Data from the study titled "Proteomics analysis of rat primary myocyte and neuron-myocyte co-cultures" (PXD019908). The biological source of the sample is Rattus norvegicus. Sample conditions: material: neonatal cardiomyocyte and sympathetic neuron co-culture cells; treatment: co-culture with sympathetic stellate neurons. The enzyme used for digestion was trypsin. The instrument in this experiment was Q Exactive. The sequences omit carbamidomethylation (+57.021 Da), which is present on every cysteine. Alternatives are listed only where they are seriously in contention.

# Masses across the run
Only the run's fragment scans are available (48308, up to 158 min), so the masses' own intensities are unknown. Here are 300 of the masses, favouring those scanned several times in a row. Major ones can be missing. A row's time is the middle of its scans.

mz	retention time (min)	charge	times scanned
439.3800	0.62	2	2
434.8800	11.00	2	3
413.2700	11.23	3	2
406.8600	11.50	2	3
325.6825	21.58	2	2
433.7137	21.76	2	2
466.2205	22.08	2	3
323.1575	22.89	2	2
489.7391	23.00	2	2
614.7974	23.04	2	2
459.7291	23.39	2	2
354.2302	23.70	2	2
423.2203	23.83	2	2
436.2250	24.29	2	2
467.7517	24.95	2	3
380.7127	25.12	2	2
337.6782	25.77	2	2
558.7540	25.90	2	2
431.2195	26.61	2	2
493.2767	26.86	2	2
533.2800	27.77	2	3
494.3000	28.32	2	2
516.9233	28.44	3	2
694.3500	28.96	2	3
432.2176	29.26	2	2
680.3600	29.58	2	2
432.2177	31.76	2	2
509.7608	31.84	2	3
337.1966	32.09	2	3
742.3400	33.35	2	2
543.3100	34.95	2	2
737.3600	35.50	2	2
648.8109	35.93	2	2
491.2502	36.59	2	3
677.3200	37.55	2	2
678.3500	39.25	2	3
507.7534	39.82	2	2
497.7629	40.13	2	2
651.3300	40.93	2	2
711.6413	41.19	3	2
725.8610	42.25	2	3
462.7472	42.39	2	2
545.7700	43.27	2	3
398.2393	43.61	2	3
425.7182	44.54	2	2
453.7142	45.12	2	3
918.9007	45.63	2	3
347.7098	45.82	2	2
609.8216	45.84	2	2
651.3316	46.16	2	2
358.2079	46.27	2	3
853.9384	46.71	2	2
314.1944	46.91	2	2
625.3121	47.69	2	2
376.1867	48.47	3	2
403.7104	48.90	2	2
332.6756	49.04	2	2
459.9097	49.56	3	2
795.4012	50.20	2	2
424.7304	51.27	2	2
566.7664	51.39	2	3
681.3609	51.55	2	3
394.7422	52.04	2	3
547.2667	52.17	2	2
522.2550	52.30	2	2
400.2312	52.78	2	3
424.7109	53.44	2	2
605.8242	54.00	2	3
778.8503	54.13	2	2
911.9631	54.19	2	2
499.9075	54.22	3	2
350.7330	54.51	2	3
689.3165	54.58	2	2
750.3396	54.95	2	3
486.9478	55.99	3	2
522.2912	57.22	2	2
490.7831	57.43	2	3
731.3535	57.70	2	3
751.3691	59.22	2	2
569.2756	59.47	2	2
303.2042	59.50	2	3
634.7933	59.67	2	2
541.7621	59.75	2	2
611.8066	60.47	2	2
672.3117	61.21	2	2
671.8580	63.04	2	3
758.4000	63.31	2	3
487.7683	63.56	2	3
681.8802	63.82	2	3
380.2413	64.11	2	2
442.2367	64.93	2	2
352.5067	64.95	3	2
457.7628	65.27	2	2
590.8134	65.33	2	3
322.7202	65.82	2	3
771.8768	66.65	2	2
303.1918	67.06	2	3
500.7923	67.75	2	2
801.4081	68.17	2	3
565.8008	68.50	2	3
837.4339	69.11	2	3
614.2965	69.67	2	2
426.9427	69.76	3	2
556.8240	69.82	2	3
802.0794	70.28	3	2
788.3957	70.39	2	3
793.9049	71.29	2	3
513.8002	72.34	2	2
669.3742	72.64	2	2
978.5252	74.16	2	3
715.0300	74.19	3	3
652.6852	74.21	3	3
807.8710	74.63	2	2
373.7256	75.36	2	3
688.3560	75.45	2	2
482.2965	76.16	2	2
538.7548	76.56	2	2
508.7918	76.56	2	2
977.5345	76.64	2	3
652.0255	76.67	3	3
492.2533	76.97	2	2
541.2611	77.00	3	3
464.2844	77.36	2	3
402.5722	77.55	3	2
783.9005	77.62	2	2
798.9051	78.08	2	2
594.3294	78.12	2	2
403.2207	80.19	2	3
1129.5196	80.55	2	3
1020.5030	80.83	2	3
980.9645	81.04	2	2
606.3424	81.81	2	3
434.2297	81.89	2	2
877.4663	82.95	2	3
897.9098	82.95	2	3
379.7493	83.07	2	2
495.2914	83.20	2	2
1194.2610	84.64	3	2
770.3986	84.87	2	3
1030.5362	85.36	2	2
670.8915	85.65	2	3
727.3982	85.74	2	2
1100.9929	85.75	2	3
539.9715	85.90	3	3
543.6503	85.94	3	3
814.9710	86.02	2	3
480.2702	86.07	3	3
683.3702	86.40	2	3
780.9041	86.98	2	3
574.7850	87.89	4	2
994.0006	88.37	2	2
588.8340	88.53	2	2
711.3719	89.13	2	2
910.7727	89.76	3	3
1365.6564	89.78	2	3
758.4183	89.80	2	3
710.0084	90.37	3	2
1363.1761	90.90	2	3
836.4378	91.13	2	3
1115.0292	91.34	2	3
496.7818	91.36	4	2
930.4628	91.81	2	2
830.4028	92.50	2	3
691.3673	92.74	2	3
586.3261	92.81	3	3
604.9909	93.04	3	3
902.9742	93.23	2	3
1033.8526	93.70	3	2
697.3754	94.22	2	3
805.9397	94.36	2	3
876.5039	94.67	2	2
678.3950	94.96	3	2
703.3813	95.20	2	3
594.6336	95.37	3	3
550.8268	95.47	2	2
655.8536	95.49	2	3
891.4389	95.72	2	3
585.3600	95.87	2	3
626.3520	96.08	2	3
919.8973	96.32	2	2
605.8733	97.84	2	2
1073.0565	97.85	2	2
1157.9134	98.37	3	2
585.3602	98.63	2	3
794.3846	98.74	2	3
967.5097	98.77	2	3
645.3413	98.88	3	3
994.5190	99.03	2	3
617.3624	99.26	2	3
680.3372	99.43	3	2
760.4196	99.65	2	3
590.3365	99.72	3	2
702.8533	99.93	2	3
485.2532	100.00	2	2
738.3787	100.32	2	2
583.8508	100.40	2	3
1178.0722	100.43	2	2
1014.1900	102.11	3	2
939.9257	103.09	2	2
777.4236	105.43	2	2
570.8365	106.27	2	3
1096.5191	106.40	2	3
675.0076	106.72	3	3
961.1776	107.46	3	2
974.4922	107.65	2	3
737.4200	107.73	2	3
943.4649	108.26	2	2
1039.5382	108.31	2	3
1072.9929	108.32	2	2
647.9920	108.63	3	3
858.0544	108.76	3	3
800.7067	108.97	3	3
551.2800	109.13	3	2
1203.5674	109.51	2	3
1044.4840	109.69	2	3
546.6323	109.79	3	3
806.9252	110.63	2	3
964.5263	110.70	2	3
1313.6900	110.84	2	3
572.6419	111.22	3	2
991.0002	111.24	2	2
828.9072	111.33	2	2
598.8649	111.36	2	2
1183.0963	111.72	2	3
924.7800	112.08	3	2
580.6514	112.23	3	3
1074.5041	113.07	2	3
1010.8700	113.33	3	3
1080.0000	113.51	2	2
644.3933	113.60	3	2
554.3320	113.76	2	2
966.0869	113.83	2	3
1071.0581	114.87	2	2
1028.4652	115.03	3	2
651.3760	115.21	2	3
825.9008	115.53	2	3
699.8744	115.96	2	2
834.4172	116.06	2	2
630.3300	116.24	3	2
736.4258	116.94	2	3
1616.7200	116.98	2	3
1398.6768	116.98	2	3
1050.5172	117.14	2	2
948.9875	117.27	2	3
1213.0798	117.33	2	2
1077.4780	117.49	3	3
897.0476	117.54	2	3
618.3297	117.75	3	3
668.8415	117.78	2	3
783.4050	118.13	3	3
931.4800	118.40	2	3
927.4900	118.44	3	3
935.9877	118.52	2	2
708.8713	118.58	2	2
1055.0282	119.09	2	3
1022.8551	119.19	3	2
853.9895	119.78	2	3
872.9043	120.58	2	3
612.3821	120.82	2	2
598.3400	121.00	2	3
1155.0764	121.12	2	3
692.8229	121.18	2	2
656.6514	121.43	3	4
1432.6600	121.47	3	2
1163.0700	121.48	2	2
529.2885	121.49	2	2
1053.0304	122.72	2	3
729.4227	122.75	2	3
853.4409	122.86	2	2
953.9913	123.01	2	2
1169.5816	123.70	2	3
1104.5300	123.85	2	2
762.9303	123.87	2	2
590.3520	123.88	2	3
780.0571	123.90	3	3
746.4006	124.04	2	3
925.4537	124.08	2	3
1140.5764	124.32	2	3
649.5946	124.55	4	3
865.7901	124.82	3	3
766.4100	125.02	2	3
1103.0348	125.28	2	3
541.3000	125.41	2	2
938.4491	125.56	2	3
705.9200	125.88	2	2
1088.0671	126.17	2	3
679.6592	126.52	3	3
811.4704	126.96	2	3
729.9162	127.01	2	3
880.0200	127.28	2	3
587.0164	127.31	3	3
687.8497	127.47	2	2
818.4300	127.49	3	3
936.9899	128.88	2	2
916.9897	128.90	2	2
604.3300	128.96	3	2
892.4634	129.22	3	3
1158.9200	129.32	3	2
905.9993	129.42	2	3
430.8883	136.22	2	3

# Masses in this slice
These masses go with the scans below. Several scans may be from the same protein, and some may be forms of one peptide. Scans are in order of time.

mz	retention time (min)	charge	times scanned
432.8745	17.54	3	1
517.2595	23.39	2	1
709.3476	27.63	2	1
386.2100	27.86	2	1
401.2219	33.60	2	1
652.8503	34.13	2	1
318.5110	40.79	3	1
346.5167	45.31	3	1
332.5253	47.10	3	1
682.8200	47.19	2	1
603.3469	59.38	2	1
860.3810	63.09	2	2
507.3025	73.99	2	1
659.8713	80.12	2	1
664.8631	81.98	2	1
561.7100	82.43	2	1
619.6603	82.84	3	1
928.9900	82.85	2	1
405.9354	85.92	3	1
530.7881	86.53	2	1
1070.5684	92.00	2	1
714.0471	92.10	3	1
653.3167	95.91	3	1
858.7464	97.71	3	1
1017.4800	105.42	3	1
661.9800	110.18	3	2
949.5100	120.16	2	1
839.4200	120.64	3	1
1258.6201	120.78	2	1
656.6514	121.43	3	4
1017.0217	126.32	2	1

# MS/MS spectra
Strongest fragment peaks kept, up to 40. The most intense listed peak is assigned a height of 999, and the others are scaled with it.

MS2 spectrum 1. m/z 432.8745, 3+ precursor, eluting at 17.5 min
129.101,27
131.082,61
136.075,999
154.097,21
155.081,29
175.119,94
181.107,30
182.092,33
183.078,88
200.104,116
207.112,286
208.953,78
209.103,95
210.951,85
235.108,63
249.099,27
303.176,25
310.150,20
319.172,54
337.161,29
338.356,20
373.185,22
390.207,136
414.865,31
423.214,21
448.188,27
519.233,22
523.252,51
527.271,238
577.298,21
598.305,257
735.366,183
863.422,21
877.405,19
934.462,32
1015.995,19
Rank 1: YAQAQHAHAGSR - 90%
Protein: Nidogen-2 (Nid2, B5DFC9)
Marked peaks: [(136.075, "imm. Y"), (175.119, "y1+"), (181.107, "int. HA-CO"), (200.104, "int. AQ"), (207.112, "a2+"), (209.103, "int. HA"), (235.108, "b2+"), (319.172, "y3+"), (337.161, "int. AQH"), (373.185, "y4-NH3+"), (390.207, "y4+"), (423.214, "y8-H2O++"), (523.252, "y10-NH3++"), (527.271, "y5+"), (598.305, "y6+"), (735.366, "y7+"), (863.422, "y8+"), (934.462, "y9+")]

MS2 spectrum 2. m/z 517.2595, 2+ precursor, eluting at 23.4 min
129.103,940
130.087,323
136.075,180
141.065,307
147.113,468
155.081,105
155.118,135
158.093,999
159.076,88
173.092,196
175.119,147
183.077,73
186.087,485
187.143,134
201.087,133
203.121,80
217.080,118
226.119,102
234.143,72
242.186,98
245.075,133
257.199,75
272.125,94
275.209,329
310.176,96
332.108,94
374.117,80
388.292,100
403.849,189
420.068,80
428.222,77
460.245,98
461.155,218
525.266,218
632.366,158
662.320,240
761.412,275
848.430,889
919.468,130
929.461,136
Rank 1: NASEDEIKK - 99%
Protein: DnaJ homolog subfamily C member 7 (Dnajc7, A0A0G2K435)
Marked peaks: [(129.103, "y1-H2O+"), (130.087, "y1-NH3+"), (141.065, "int. AS-H2O"), (147.113, "y1+"), (158.093, "a2+"), (159.076, "int. AS"), (186.087, "b2+"), (217.080, "int. SE"), (242.186, "int. IK"), (257.199, "y2-H2O+"), (275.209, "y2+"), (332.108, "int. SED"), (388.292, "y3+"), (460.245, "y8++"), (461.155, "int. SEDE"), (632.366, "y5+"), (761.412, "y6+"), (848.430, "y7+"), (919.468, "y8+")]

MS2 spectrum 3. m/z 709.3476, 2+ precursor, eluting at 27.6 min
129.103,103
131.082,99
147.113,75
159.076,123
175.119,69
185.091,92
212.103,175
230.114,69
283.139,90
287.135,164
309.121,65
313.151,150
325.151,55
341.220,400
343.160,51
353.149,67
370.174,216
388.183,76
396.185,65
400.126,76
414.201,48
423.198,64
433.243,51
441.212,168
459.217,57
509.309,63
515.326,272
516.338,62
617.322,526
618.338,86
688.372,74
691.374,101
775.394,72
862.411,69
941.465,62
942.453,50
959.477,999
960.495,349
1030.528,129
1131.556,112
Rank 1: SAQTAPSSAPSTGQK - 99%
Protein: Nucleoporin 214 (Nup214, D4ACK1)
Marked peaks: [(129.103, "y1-H2O+"), (131.082, "a2+"), (147.113, "y1+"), (159.076, "b2+"), (185.091, "int. PS"), (212.103, "int. QT-H2O"), (230.114, "int. QT"), (287.135, "b3+"), (343.160, "int. APSS"), (370.174, "b4-H2O+"), (388.183, "b4+"), (423.198, "y9-NH3++"), (433.243, "y4+"), (441.212, "b5-H2O+"), (459.217, "b5+"), (617.322, "y6+"), (688.372, "y7+"), (775.394, "y8+"), (862.411, "y9+"), (941.465, "y10-H2O+"), (942.453, "y10-NH3+"), (959.477, "y10+"), (1030.528, "y11+"), (1131.556, "y12+")]

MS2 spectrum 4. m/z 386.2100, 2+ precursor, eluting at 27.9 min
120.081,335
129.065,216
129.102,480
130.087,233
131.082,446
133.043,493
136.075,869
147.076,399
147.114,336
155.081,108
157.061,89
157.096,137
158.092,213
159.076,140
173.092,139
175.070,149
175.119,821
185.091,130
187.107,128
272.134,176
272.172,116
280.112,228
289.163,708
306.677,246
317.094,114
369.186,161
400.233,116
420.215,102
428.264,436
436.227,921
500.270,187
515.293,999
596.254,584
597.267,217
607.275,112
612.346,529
Rank 1: no reliable match

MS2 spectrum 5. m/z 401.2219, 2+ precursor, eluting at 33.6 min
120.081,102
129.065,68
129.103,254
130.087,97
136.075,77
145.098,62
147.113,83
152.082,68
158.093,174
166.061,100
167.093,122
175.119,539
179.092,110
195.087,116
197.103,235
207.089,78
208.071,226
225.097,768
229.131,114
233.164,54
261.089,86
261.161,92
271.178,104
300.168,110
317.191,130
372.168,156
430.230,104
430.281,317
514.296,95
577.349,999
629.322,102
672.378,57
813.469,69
Rank 1: SHFIAAR - 95%
Protein: UDP-N-acetylglucosamine--dolichyl-phosphate N-acetylglucosaminephosphotransferase (Dpagt1, Q6P4Z8)
Marked peaks: [(120.081, "imm. F"), (158.093, "y1-NH3+"), (175.119, "y1+"), (197.103, "a2+"), (207.089, "b2-H2O+"), (225.097, "b2+"), (229.131, "y2-NH3+"), (233.164, "int. FI-CO"), (261.161, "int. FI"), (300.168, "y3-NH3+"), (317.191, "y3+"), (372.168, "b3+"), (430.281, "y4+"), (577.349, "y5+")]

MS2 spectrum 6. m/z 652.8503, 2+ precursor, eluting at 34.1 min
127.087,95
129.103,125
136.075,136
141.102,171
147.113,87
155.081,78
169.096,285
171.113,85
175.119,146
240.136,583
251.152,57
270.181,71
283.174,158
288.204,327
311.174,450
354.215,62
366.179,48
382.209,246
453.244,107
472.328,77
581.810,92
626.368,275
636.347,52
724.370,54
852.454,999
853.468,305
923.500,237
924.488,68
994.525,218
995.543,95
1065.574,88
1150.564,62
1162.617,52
Rank 1: AAPAAAPEPERPK - 99%
Protein: Myosin light chain 3 (Myl3, P16409)
Marked peaks: [(129.103, "y1-H2O+"), (141.102, "int. AP-CO"), (147.113, "y1+"), (169.096, "int. AP"), (240.136, "b3+"), (311.174, "b4+"), (354.215, "a5+"), (382.209, "b5+"), (453.244, "b6+"), (581.810, "y11++"), (626.368, "y5+"), (852.454, "y7+"), (923.500, "y8+"), (994.525, "y9+"), (1065.574, "y10+"), (1162.617, "y11+")]

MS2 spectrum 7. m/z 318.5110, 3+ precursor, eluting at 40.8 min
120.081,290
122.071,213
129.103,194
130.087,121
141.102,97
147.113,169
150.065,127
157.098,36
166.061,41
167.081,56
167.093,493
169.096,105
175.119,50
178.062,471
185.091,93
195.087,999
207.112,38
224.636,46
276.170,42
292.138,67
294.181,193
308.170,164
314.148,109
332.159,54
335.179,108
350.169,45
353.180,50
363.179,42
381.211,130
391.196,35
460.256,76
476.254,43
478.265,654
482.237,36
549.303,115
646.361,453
Rank 1: IGHPAPSFK - 99%
Protein: Peroxiredoxin-1 (Prdx1, Q63716)
Marked peaks: [(120.081, "imm. F"), (129.103, "y1-H2O+"), (130.087, "y1-NH3+"), (147.113, "y1+"), (276.170, "y2-H2O+"), (292.138, "int. GHP"), (294.181, "y2+"), (308.170, "b3+"), (314.148, "int. PSF-H2O"), (332.159, "int. PSF"), (353.180, "int. PAPS"), (363.179, "int. GHPA"), (381.211, "y3+"), (460.256, "y4-H2O+"), (476.254, "b5+"), (478.265, "y4+"), (549.303, "y5+"), (646.361, "y6+")]

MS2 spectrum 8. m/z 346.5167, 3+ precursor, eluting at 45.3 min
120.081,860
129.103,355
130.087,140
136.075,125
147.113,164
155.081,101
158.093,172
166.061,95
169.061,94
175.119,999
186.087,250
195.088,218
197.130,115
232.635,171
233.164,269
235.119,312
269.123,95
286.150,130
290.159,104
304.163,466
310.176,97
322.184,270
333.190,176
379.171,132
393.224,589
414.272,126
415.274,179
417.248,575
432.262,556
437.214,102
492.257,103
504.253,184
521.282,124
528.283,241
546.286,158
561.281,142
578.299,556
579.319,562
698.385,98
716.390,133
Rank 1: SPHGLELER - 99%
Protein: Collagen alpha-1(XVIII) chain (Col18a1, A0A8I6GLR1)
Marked peaks: [(158.093, "y1-NH3+"), (175.119, "y1+"), (286.150, "y2-H2O+"), (304.163, "y2+"), (379.171, "b4+"), (417.248, "y3+"), (437.214, "int. HGLE"), (492.257, "b5+"), (528.283, "y4-H2O+"), (546.286, "y4+"), (698.385, "y6-H2O+"), (716.390, "y6+")]

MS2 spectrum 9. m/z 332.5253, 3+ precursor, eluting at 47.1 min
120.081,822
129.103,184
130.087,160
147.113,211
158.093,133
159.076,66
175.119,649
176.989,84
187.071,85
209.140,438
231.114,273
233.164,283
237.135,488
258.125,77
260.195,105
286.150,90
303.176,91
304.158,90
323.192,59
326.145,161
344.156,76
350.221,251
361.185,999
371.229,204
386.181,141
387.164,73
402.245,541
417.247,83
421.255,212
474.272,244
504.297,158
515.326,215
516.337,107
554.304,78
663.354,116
Rank 1: HVLATLGER - 99%
Protein: Myosin light chain 3 (Myl3, P16409)
Marked peaks: [(158.093, "y1-NH3+"), (159.076, "int. GE-CO"), (175.119, "y1+"), (187.071, "int. GE"), (209.140, "a2+"), (237.135, "b2+"), (286.150, "y2-H2O+"), (304.158, "y2+"), (344.156, "y3-NH3+"), (350.221, "b3+"), (361.185, "y3+"), (421.255, "b4+"), (474.272, "y4+"), (504.297, "b5-H2O+")]

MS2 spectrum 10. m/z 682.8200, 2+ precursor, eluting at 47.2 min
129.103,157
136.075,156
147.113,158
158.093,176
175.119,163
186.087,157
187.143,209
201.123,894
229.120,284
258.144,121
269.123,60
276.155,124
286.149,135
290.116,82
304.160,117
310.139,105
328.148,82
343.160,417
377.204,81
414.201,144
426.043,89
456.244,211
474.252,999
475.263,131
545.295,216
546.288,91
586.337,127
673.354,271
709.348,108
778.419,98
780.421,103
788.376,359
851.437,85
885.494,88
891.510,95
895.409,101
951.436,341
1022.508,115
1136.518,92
Rank 1: DINAYN(deam)GAAPTEK - 99%
Protein: Peroxiredoxin-6 (Prdx6, O35244)
Marked peaks: [(129.103, "y1-H2O+"), (136.075, "imm. Y"), (147.113, "y1+"), (158.093, "int. NA-CO"), (186.087, "int. NA"), (201.123, "a2+"), (229.120, "b2+"), (258.144, "y2-H2O+"), (276.155, "y2+"), (310.139, "int. PTE-H2O"), (328.148, "int. PTE"), (343.160, "b3+"), (377.204, "y3+"), (414.201, "b4+"), (456.244, "y4-H2O+"), (474.252, "y4+"), (545.295, "y5+"), (673.354, "y7+"), (788.376, "y8+"), (951.436, "y9+"), (1136.518, "y11+")]

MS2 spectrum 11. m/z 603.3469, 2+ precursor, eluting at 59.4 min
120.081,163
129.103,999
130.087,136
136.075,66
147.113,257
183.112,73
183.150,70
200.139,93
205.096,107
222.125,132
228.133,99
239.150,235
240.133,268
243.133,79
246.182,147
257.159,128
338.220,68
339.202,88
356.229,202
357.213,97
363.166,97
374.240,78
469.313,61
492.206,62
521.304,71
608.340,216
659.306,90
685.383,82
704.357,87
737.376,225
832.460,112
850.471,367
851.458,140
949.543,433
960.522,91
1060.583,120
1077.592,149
Rank 1: KQVLESFQVK - 99%
Protein: CD9 antigen (Cd9, P40241)
Marked peaks: [(120.081, "imm. F"), (129.103, "y1-H2O+"), (130.087, "y1-NH3+"), (147.113, "y1+"), (200.139, "int. QV-CO"), (228.133, "int. QV"), (239.150, "b2-H2O+"), (240.133, "b2-NH3+"), (243.133, "int. LE"), (246.182, "y2+"), (257.159, "b2+"), (338.220, "b3-H2O+"), (339.202, "b3-NH3+"), (356.229, "b3+"), (357.213, "y3-NH3+"), (363.166, "int. SFQ"), (374.240, "y3+"), (469.313, "b4+"), (492.206, "int. ESFQ"), (521.304, "y4+"), (608.340, "y5+"), (685.383, "b6+"), (737.376, "y6+"), (832.460, "b7+"), (850.471, "y7+"), (949.543, "y8+"), (960.522, "b8+"), (1060.583, "y9-NH3+"), (1077.592, "y9+")]

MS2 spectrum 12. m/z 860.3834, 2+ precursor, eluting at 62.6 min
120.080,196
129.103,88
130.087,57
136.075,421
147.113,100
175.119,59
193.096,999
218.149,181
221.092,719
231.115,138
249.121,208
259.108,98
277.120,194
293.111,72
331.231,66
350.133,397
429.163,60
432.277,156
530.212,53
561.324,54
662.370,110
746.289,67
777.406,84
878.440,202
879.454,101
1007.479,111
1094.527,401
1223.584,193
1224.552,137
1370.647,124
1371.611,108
Rank 1: GYEFESETDTETIAK - 99%
Protein: Glutamine--fructose-6-phosphate aminotransferase [isomerizing] 2 (Gfpt2, Q4KMC4)
Marked peaks: [(120.080, "imm. F"), (129.103, "y1-H2O+"), (130.087, "y1-NH3+"), (136.075, "imm. Y"), (147.113, "y1+"), (193.096, "a2+"), (218.149, "y2+"), (221.092, "b2+"), (249.121, "int. EF-CO"), (259.108, "int. EF-H2O"), (277.120, "int. EF"), (293.111, "int. YE"), (331.231, "y3+"), (350.133, "b3+"), (432.277, "y4+"), (561.324, "y5+"), (662.370, "y6+"), (777.406, "y7+"), (878.440, "y8+"), (1007.479, "y9+"), (1094.527, "y10+"), (1223.584, "y11+"), (1370.647, "y12+")]

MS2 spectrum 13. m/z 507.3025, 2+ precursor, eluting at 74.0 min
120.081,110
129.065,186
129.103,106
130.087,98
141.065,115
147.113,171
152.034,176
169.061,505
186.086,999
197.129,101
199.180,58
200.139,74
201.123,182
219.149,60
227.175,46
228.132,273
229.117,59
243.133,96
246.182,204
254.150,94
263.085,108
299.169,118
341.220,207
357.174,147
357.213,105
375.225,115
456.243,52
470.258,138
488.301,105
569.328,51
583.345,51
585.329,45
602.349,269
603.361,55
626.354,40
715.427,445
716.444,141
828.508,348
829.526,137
Rank 1: GQILNLEVK - 99%
Protein: ATP synthase peripheral stalk subunit OSCP, mitochondrial (Atp5po, Q06647)
Marked peaks: [(129.103, "y1-H2O+"), (130.087, "y1-NH3+"), (147.113, "y1+"), (169.061, "b2-NH3+"), (186.086, "b2+"), (199.180, "int. IL-CO"), (200.139, "int. LN-CO"), (201.123, "int. EV-CO"), (227.175, "int. IL"), (228.132, "int. LN"), (229.117, "int. EV"), (243.133, "int. LE"), (246.182, "y2+"), (299.169, "b3+"), (341.220, "int. ILN"), (357.174, "int. NLE"), (357.213, "y3-H2O+"), (375.225, "y3+"), (456.243, "int. NLEV"), (470.258, "int. LNLE"), (488.301, "y4+"), (585.329, "y5-NH3+"), (602.349, "y5+"), (715.427, "y6+"), (828.508, "y7+")]

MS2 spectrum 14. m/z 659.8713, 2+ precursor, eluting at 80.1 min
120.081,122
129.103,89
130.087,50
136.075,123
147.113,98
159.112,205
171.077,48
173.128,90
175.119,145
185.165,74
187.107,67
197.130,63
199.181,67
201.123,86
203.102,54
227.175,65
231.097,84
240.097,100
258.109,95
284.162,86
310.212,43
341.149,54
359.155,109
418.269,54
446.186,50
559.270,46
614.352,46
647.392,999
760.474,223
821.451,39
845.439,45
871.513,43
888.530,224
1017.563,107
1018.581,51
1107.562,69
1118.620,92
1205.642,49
Rank 1: LSTEQIPVLYR - 99%
Protein: Glutamine--fructose-6-phosphate aminotransferase [isomerizing] 2 (Gfpt2, Q4KMC4)
Marked peaks: [(136.075, "imm. Y"), (173.128, "a2+"), (175.119, "y1+"), (197.130, "int. PV"), (201.123, "b2+"), (203.102, "int. TE-CO"), (231.097, "int. TE"), (240.097, "int. EQ-H2O"), (258.109, "int. EQ"), (284.162, "b3-H2O+"), (310.212, "int. IPV"), (359.155, "int. TEQ"), (446.186, "int. STEQ"), (559.270, "b5+"), (647.392, "y5+"), (760.474, "y6+"), (871.513, "y7-NH3+"), (888.530, "y7+"), (1017.563, "y8+"), (1118.620, "y9+"), (1205.642, "y10+")]

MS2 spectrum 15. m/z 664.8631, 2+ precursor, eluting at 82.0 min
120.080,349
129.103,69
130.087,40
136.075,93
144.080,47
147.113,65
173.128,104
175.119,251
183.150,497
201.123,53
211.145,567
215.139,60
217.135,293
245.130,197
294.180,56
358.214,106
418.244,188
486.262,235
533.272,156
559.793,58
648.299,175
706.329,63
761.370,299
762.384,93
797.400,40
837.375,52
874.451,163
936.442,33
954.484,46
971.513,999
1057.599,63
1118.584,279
Rank 1: LPFPIIDDKDR - 99%
Protein: Peroxiredoxin-6 (Prdx6, O35244)
Marked peaks: [(120.080, "imm. F"), (175.119, "y1+"), (183.150, "a2+"), (211.145, "b2+"), (217.135, "int. PF-CO"), (245.130, "int. PF"), (358.214, "b3+"), (418.244, "y3+"), (486.262, "y8++"), (533.272, "y4+"), (559.793, "y9++"), (648.299, "y5+"), (761.370, "y6+"), (874.451, "y7+"), (954.484, "y8-NH3+"), (971.513, "y8+"), (1118.584, "y9+")]

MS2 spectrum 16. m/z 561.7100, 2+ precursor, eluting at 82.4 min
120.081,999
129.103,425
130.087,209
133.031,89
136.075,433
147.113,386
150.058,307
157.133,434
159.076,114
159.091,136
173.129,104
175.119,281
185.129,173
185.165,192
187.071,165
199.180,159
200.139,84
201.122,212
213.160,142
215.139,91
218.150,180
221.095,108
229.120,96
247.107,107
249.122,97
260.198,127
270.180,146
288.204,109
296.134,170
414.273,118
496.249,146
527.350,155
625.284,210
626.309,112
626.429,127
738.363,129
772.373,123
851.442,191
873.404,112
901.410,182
Rank 1: no peptide assigned

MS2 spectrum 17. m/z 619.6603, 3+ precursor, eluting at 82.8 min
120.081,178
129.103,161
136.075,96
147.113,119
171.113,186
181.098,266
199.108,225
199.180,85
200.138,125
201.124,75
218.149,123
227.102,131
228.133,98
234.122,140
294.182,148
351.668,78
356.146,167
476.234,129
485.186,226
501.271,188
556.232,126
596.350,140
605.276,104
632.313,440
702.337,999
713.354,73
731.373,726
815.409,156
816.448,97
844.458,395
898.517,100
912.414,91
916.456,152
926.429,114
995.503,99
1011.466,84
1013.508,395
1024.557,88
Rank 1: KGESVMVLPTLPEEEAK - 99%
Protein: Peroxiredoxin-6 (Prdx6, O35244)
Marked peaks: [(129.103, "y1-H2O+"), (147.113, "y1+"), (171.113, "int. PT-CO"), (181.098, "int. PT-H2O"), (199.108, "int. PT"), (200.138, "y2-H2O+"), (201.124, "y2-NH3+"), (218.149, "y2+"), (227.102, "int. PE"), (351.668, "y6++"), (356.146, "int. PEE"), (476.234, "y4+"), (485.186, "int. PEEE"), (501.271, "b5+"), (605.276, "y5+"), (632.313, "b6+"), (702.337, "y6+"), (713.354, "b7-H2O+"), (731.373, "b7+"), (815.409, "y7+"), (844.458, "b8+"), (916.456, "y8+"), (995.503, "y9-H2O+"), (1013.508, "y9+"), (1024.557, "b10-H2O+")]

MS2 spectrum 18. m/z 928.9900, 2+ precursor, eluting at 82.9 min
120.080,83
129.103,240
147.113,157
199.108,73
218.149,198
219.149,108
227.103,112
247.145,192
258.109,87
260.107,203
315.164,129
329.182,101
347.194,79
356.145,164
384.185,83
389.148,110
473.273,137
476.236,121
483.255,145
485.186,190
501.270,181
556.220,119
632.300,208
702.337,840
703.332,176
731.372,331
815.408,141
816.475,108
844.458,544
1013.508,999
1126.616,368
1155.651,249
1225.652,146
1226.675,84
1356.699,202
Same neutral mass as scan 17, at another charge and at about the same time. Shared peaks include scan 17's b7+, b8+, y1+, y2+, y4+, y6+, y7+ and y9+.
Rank 1: KGESVMVLPTLPEEEAK - 99%
Protein: Peroxiredoxin-6 (Prdx6, O35244)
Marked peaks: [(129.103, "y1-H2O+"), (147.113, "y1+"), (199.108, "int. PT"), (218.149, "y2+"), (227.103, "int. PE"), (315.164, "b3+"), (329.182, "y3-H2O+"), (347.194, "y3+"), (356.145, "int. PEE"), (384.185, "b4-H2O+"), (473.273, "a5+"), (476.236, "y4+"), (483.255, "b5-H2O+"), (485.186, "int. PEEE"), (501.270, "b5+"), (556.220, "int. PEEEA"), (632.300, "b6+"), (702.337, "y6+"), (731.372, "b7+"), (815.408, "y7+"), (844.458, "b8+"), (1013.508, "y9+"), (1126.616, "y10+"), (1155.651, "b11+"), (1225.652, "y11+"), (1356.699, "y12+")]

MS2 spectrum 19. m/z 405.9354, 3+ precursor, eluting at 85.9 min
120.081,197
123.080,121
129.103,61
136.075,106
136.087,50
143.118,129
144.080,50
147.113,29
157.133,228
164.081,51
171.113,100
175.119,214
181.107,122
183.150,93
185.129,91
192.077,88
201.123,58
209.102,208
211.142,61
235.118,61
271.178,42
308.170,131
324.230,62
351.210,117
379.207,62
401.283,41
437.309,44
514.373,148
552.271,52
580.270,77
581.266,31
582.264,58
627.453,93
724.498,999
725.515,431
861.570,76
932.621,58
Rank 1: LAVAHPILLLR - 99%
Protein: Integrator complex subunit 1 (Ints1, F1M8D7)
Marked peaks: [(143.118, "int. AV-CO"), (157.133, "a2+"), (171.113, "int. AV"), (175.119, "y1+"), (181.107, "int. AH-CO"), (183.150, "int. PI-CO"), (185.129, "b2+"), (209.102, "int. AH"), (211.142, "int. PI"), (235.118, "int. HP"), (271.178, "y2-NH3+"), (308.170, "int. VAH"), (324.230, "int. PIL"), (379.207, "int. AVAH"), (401.283, "y3+"), (514.373, "y4+"), (627.453, "y5+"), (724.498, "y6+"), (861.570, "y7+"), (932.621, "y8+")]

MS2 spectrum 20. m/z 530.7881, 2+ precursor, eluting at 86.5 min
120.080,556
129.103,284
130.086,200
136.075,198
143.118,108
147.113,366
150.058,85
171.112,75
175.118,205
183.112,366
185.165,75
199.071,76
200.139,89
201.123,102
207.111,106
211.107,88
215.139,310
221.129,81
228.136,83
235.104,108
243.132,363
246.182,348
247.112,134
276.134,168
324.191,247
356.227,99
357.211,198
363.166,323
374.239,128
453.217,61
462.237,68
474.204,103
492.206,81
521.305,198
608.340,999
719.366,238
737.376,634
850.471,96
Relative to scan 11, the neutral mass is about 145.12 Da lighter. Shared peaks include scan 11's y1+, y2+, y3+, y4+, y5+, y6+ and y7+. Shifted by that mass: scan 11's b3+ to 211.107 (b2+ here), b4+ to 324.191 (b3+ here).
Rank 1: (pyro)-QVLESFQVK - 99%
Protein: CD9 antigen (Cd9, P40241)
Marked peaks: [(120.080, "imm. F"), (129.103, "y1-H2O+"), (130.086, "y1-NH3+"), (147.113, "y1+"), (183.112, "a2+"), (200.139, "int. QV-CO"), (211.107, "b2+"), (215.139, "int. LE-CO"), (228.136, "int. QV"), (243.132, "int. LE"), (246.182, "y2+"), (276.134, "int. FQ"), (324.191, "b3+"), (356.227, "y3-H2O+"), (357.211, "y3-NH3+"), (363.166, "int. SFQ"), (374.239, "y3+"), (462.237, "int. SFQV"), (492.206, "int. ESFQ"), (521.305, "y4+"), (608.340, "y5+"), (719.366, "y6-H2O+"), (737.376, "y6+"), (850.471, "y7+")]

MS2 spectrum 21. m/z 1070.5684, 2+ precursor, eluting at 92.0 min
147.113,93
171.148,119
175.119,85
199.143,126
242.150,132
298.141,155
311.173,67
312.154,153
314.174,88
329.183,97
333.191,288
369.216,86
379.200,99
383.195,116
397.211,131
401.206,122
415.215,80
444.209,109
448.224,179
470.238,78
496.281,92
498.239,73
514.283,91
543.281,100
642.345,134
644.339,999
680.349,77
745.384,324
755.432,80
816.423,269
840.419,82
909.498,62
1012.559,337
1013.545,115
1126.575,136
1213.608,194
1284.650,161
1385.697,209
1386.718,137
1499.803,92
Rank 1: VVDSLQLTASNPVATPVDWK - 99%
Protein: Peroxiredoxin-6 (Prdx6, O35244)
Marked peaks: [(147.113, "y1+"), (171.148, "a2+"), (199.143, "b2+"), (242.150, "int. LQ"), (311.173, "int. NPV"), (312.154, "int. PVD"), (314.174, "b3+"), (329.183, "int. SLQ"), (333.191, "y2+"), (383.195, "b4-H2O+"), (401.206, "b4+"), (415.215, "int. VDSL"), (444.209, "int. DSLQ"), (448.224, "y3+"), (496.281, "b5-H2O+"), (514.283, "b5+"), (642.345, "b6+"), (644.339, "y5+"), (745.384, "y6+"), (755.432, "b7+"), (816.423, "y7+"), (909.498, "b9-H2O+"), (1012.559, "y9+"), (1126.575, "y10+"), (1213.608, "y11+"), (1284.650, "y12+"), (1385.697, "y13+")]

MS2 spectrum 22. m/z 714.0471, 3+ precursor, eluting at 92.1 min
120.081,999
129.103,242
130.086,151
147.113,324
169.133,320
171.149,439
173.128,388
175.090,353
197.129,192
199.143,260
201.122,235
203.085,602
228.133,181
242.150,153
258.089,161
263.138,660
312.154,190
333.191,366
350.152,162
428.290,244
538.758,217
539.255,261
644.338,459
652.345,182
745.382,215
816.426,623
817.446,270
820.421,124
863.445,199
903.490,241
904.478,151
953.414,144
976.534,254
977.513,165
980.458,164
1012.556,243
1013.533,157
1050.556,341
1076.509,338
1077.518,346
Same neutral mass as scan 21, at another charge and at about the same time. Shared peaks include scan 21's b2+, y1+, y2+, y5+, y6+, y7+ and y9+.
Rank 1: VVDSLQLTASNPVATPVDWK - 90%
Protein: Peroxiredoxin-6 (Prdx6, O35244)
Marked peaks: [(129.103, "y1-H2O+"), (130.086, "y1-NH3+"), (147.113, "y1+"), (171.149, "a2+"), (199.143, "b2+"), (312.154, "int. PVD"), (333.191, "y2+"), (644.338, "y5+"), (745.382, "y6+"), (816.426, "y7+"), (1012.556, "y9+")]

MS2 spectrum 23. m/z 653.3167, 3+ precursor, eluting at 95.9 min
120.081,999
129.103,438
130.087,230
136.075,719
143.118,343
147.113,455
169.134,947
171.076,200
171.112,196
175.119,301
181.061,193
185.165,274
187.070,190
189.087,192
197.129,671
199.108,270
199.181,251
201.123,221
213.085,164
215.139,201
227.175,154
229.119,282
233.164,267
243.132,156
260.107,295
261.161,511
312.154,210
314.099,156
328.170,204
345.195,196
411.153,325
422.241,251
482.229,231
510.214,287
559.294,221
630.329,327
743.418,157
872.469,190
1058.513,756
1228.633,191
Rank 1: ESDPVMAGIGEEIAHFQK - 90%
Protein: Nucleoporin 214 (Nup214, D4ACK1)
Marked peaks: [(120.081, "imm. F"), (129.103, "y1-H2O+"), (130.087, "y1-NH3+"), (147.113, "y1+"), (189.087, "a2+"), (260.107, "int. MAG"), (312.154, "int. DPV"), (314.099, "b3-H2O+"), (328.170, "int. PVM"), (411.153, "b4-H2O+"), (422.241, "y3+"), (510.214, "b5-H2O+"), (559.294, "y4+"), (630.329, "y5+"), (743.418, "y6+"), (872.469, "y7+"), (1058.513, "y9+"), (1228.633, "y11+")]

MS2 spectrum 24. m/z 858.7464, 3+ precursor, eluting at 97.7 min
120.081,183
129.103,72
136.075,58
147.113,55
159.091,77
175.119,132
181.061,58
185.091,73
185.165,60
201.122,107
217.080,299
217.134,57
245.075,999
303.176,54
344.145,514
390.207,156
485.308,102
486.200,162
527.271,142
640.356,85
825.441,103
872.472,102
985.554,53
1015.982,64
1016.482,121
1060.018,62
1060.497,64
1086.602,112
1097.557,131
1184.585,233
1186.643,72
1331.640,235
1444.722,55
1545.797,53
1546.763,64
Rank 1: DEVLSPSWDTLFSGSQGQLHSGAR - 99%
Protein: Collagen alpha-1(XVIII) chain (Col18a1, A0A8I6GLR1)
Marked peaks: [(120.081, "imm. F"), (159.091, "imm. W"), (175.119, "y1+"), (185.091, "int. SP"), (201.122, "int. LS"), (217.080, "a2+"), (245.075, "b2+"), (303.176, "y3+"), (344.145, "b3+"), (390.207, "y4+"), (486.200, "int. PSWD"), (527.271, "y5+"), (640.356, "y6+"), (825.441, "y8+"), (1015.982, "y19++"), (1016.482, "y19++ 13C"), (1097.557, "y11+"), (1184.585, "y12+"), (1331.640, "y13+"), (1444.722, "y14+"), (1545.797, "y15+")]

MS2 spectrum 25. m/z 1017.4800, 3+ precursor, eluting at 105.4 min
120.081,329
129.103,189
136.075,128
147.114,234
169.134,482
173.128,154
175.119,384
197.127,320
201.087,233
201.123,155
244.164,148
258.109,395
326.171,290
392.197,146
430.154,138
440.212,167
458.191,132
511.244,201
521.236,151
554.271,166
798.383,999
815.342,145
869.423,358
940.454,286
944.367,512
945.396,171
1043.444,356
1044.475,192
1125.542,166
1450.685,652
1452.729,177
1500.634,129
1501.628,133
Rank 1: SPVEETGDEVQEAEVPVENAAAPFFEMK via the M+1 peak - 90%
Protein: a variant or close relative of Palladin (Palld, P0C5E3)
Marked peaks: [(120.081, "imm. F"), (129.103, "y1-H2O+"), (147.114, "y1+"), (169.134, "int. PV-CO"), (197.127, "int. PV"), (201.087, "int. EA"), (258.109, "int. QE"), (326.171, "int. PVE"), (392.197, "int. PFF"), (440.212, "int. PVEN"), (458.191, "int. QEAE"), (521.236, "int. PFFE"), (554.271, "y4+"), (798.383, "y6+"), (815.342, "b8+"), (869.423, "y7+"), (940.454, "y8+"), (944.367, "b9+"), (1043.444, "b10+"), (1125.542, "y10+"), (1450.685, "y13+"), (1500.634, "b14+"), (1501.628, "b14+ 13C")]

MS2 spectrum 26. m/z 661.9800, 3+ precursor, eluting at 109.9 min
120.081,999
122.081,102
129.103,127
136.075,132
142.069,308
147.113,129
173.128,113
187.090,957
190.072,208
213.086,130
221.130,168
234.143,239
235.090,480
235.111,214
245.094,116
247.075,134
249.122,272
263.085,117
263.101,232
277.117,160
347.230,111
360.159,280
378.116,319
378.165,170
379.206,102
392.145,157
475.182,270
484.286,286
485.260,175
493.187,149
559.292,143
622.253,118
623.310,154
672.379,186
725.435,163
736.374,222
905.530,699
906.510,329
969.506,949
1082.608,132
Rank 1: MMDFETFLPM(ox)LQHISK - 99%
Protein: Myosin light chain 3 (Myl3, P16409)
Marked peaks: [(120.081, "imm. F"), (129.103, "y1-H2O+"), (147.113, "y1+"), (234.143, "y2+"), (235.090, "a2+"), (263.085, "b2+"), (347.230, "y3+"), (378.116, "b3+"), (378.165, "int. FET"), (379.206, "int. LQH"), (392.145, "int. DFE"), (484.286, "y4+"), (485.260, "y8++"), (725.435, "y6+"), (969.506, "y8+"), (1082.608, "y9+")]

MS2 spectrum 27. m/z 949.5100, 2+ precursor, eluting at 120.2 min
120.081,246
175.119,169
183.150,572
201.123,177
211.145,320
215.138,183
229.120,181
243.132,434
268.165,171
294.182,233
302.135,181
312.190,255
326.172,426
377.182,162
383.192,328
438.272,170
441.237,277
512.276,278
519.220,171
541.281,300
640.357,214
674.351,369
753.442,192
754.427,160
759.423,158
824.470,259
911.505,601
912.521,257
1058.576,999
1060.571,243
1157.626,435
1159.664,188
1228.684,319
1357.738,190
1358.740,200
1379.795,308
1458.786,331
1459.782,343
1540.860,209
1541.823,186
Rank 1: no confident match

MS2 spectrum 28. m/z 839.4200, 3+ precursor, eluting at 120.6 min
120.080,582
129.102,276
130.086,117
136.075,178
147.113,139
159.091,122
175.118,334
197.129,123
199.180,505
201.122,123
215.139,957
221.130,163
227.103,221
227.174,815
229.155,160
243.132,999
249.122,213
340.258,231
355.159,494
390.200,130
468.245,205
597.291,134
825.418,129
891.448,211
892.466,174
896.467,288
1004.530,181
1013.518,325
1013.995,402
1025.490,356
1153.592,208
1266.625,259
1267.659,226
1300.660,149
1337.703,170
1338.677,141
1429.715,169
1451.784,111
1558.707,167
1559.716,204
Rank 1: IEFTPEQIEEFKEAFQLFDR - 90%
Protein: Myosin light chain 3 (Myl3, P16409)
Marked peaks: [(120.080, "imm. F"), (175.118, "y1+"), (215.139, "a2+"), (227.103, "int. PE"), (243.132, "b2+"), (249.122, "int. FT"), (355.159, "int. PEQ"), (390.200, "b3+"), (468.245, "int. PEQI"), (825.418, "y6+"), (891.448, "y14-H2O++"), (896.467, "y7+"), (1025.490, "y8+"), (1153.592, "y9+"), (1300.660, "y10+"), (1429.715, "y11+")]

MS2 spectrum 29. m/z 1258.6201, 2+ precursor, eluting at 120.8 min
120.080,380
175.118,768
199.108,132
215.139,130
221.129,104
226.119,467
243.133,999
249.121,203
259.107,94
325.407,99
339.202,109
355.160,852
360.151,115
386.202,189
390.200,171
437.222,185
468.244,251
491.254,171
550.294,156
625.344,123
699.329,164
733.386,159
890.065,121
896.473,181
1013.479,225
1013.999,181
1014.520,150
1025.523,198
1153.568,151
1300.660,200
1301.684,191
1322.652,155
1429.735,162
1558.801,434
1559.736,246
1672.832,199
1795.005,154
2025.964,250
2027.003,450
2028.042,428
Same neutral mass as scan 28, at another charge and at about the same time. Shared peaks include that scan's b2+, b3+, y1+, y7+, y10+ and y11+.
Rank 1: IEFTPEQIEEFKEAFQLFDR - 99%
Protein: Myosin light chain 3 (Myl3, P16409)
Marked peaks: [(120.080, "imm. F"), (175.118, "y1+"), (199.108, "int. TP"), (215.139, "a2+"), (221.129, "int. FT-CO"), (243.133, "b2+"), (249.121, "int. FT"), (355.160, "int. PEQ"), (390.200, "b3+"), (437.222, "y3+"), (468.244, "int. PEQI"), (491.254, "b4+"), (550.294, "y4+"), (699.329, "b6-H2O+"), (896.473, "y7+"), (1025.523, "y8+"), (1300.660, "y10+"), (1429.735, "y11+"), (2025.964, "y16+")]

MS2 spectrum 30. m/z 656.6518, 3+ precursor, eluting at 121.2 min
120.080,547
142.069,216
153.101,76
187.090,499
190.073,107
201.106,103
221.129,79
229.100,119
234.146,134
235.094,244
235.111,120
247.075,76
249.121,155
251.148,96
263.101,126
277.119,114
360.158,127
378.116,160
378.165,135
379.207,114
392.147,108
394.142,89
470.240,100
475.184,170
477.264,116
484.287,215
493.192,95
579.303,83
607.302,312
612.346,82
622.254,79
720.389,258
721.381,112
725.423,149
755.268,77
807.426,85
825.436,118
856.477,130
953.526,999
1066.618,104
Compared with scan 26, this peptide measures about 15.98 Da lighter. The peaks in common include that scan's b3+, y2+, y4+ and y6+. Moved by the same mass, divided by the ion's charge: scan 26's y8+ to 953.526, y8++ to 477.264, y9+ to 1066.618.
Rank 1: MMDFETFLPMLQHISK - 99%
Protein: Myosin light chain 3 (Myl3, P16409)
Marked peaks: [(120.080, "imm. F"), (201.106, "int. PM-CO"), (229.100, "int. PM"), (234.146, "y2+"), (235.094, "a2+"), (247.075, "int. MD"), (251.148, "int. HI"), (263.101, "int. DF"), (277.119, "int. FE"), (360.158, "int. FET-H2O"), (378.116, "b3+"), (378.165, "int. FET"), (379.207, "int. LQH"), (392.147, "int. DFE"), (394.142, "int. MDF"), (470.240, "int. PMLQ"), (477.264, "y8++"), (484.287, "y4+"), (493.192, "int. DFET"), (607.302, "int. PMLQH"), (612.346, "y5+"), (720.389, "int. PMLQHI"), (725.423, "y6+"), (755.268, "b6+"), (856.477, "y7+"), (953.526, "y8+"), (1066.618, "y9+")]

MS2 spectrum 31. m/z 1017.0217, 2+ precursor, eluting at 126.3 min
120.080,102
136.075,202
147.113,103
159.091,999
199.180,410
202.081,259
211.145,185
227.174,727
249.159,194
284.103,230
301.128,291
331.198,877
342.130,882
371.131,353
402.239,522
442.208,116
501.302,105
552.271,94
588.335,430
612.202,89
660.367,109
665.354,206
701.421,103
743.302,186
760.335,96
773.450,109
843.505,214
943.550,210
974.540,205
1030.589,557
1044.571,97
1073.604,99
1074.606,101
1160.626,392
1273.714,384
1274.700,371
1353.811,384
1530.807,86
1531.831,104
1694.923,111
Rank 1: DSWNSGIISVMAALSVAPSK - 99%
Protein: MICOS complex subunit MIC13 (Micos13, M0R719)
Marked peaks: [(147.113, "y1+"), (159.091, "imm. W"), (199.180, "int. II-CO"), (202.081, "int. NS"), (227.174, "int. II"), (301.128, "int. WN"), (331.198, "y3+"), (371.131, "b3-H2O+"), (402.239, "y4+"), (501.302, "y5+"), (588.335, "y6+"), (701.421, "y7+"), (743.302, "b7-NH3+"), (760.335, "b7+"), (843.505, "y9+"), (974.540, "y10+"), (1073.604, "y11+"), (1074.606, "y11+ 13C"), (1160.626, "y12+"), (1273.714, "y13+")]

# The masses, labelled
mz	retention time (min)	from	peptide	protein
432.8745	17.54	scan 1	YAQAQHAHAGSR	Nid2
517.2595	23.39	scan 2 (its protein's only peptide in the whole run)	NASEDEIKK	Dnajc7 (rests on one peptide)
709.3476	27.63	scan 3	SAQTAPSSAPSTGQK	Nup214
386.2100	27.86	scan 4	not assigned	-
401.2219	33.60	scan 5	SHFIAAR	Dpagt1
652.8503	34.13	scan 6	AAPAAAPEPERPK	Myl3
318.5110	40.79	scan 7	IGHPAPSFK	Prdx1
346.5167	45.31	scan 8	SPHGLELER	Col18a1
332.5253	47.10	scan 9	HVLATLGER	Myl3
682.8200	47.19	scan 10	DINAYN(deam)GAAPTEK	Prdx6
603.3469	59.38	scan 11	KQVLESFQVK	Cd9
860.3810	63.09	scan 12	GYEFESETDTETIAK	Gfpt2
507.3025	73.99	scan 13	GQILNLEVK	Atp5po
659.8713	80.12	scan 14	LSTEQIPVLYR	Gfpt2
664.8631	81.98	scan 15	LPFPIIDDKDR	Prdx6
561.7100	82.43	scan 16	not assigned	-
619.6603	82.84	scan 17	KGESVMVLPTLPEEEAK	Prdx6
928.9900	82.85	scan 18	KGESVMVLPTLPEEEAK	Prdx6
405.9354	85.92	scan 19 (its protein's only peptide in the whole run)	LAVAHPILLLR	Ints1 (rests on one peptide)
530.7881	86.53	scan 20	(pyro)-QVLESFQVK	Cd9
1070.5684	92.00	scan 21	VVDSLQLTASNPVATPVDWK	Prdx6
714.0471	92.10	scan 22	VVDSLQLTASNPVATPVDWK	Prdx6
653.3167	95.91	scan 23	ESDPVMAGIGEEIAHFQK	Nup214
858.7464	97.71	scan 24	DEVLSPSWDTLFSGSQGQLHSGAR	Col18a1
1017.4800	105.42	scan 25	SPVEETGDEVQEAEVPVENAAAPFFEMK via the M+1 peak	a variant or close relative of Palld
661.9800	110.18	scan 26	MMDFETFLPM(ox)LQHISK	Myl3
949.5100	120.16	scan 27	not assigned	-
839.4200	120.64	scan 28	IEFTPEQIEEFKEAFQLFDR	Myl3
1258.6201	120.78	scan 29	IEFTPEQIEEFKEAFQLFDR	Myl3
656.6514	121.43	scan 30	MMDFETFLPMLQHISK	Myl3
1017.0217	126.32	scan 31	DSWNSGIISVMAALSVAPSK	Micos13

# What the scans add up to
- Scans 3 and 23: 2 peptides of Nucleoporin 214 (Nup214, D4ACK1). These scans cover residues 647-661 and 694-711 of its 2143 residues.
- Scans 6, 9, 26, 28, 29 and 30: 4 peptides of Myosin light chain 3 (Myl3, P16409). These scans cover residues 26-38, 49-68, 113-128 and 160-168 of its 200 residues.
- Scans 8 and 24: 2 peptides of Collagen alpha-1(XVIII) chain (Col18a1, A0A8I6GLR1). These scans cover residues 648-656 and 1677-1700 of its 1785 residues.
- Scans 10, 15, 17, 18, 21 and 22: 4 peptides of Peroxiredoxin-6 (Prdx6, O35244). These scans cover residues 85-108 and 163-199 of its 224 residues.
- Scans 11 and 20: 2 peptides of CD9 antigen (Cd9, P40241). These scans cover residues 168-177 of its 226 residues.
- Scans 12 and 14: 2 peptides of Glutamine--fructose-6-phosphate aminotransferase [isomerizing] 2 (Gfpt2, Q4KMC4). These scans cover residues 137-151 and 214-224 of its 682 residues.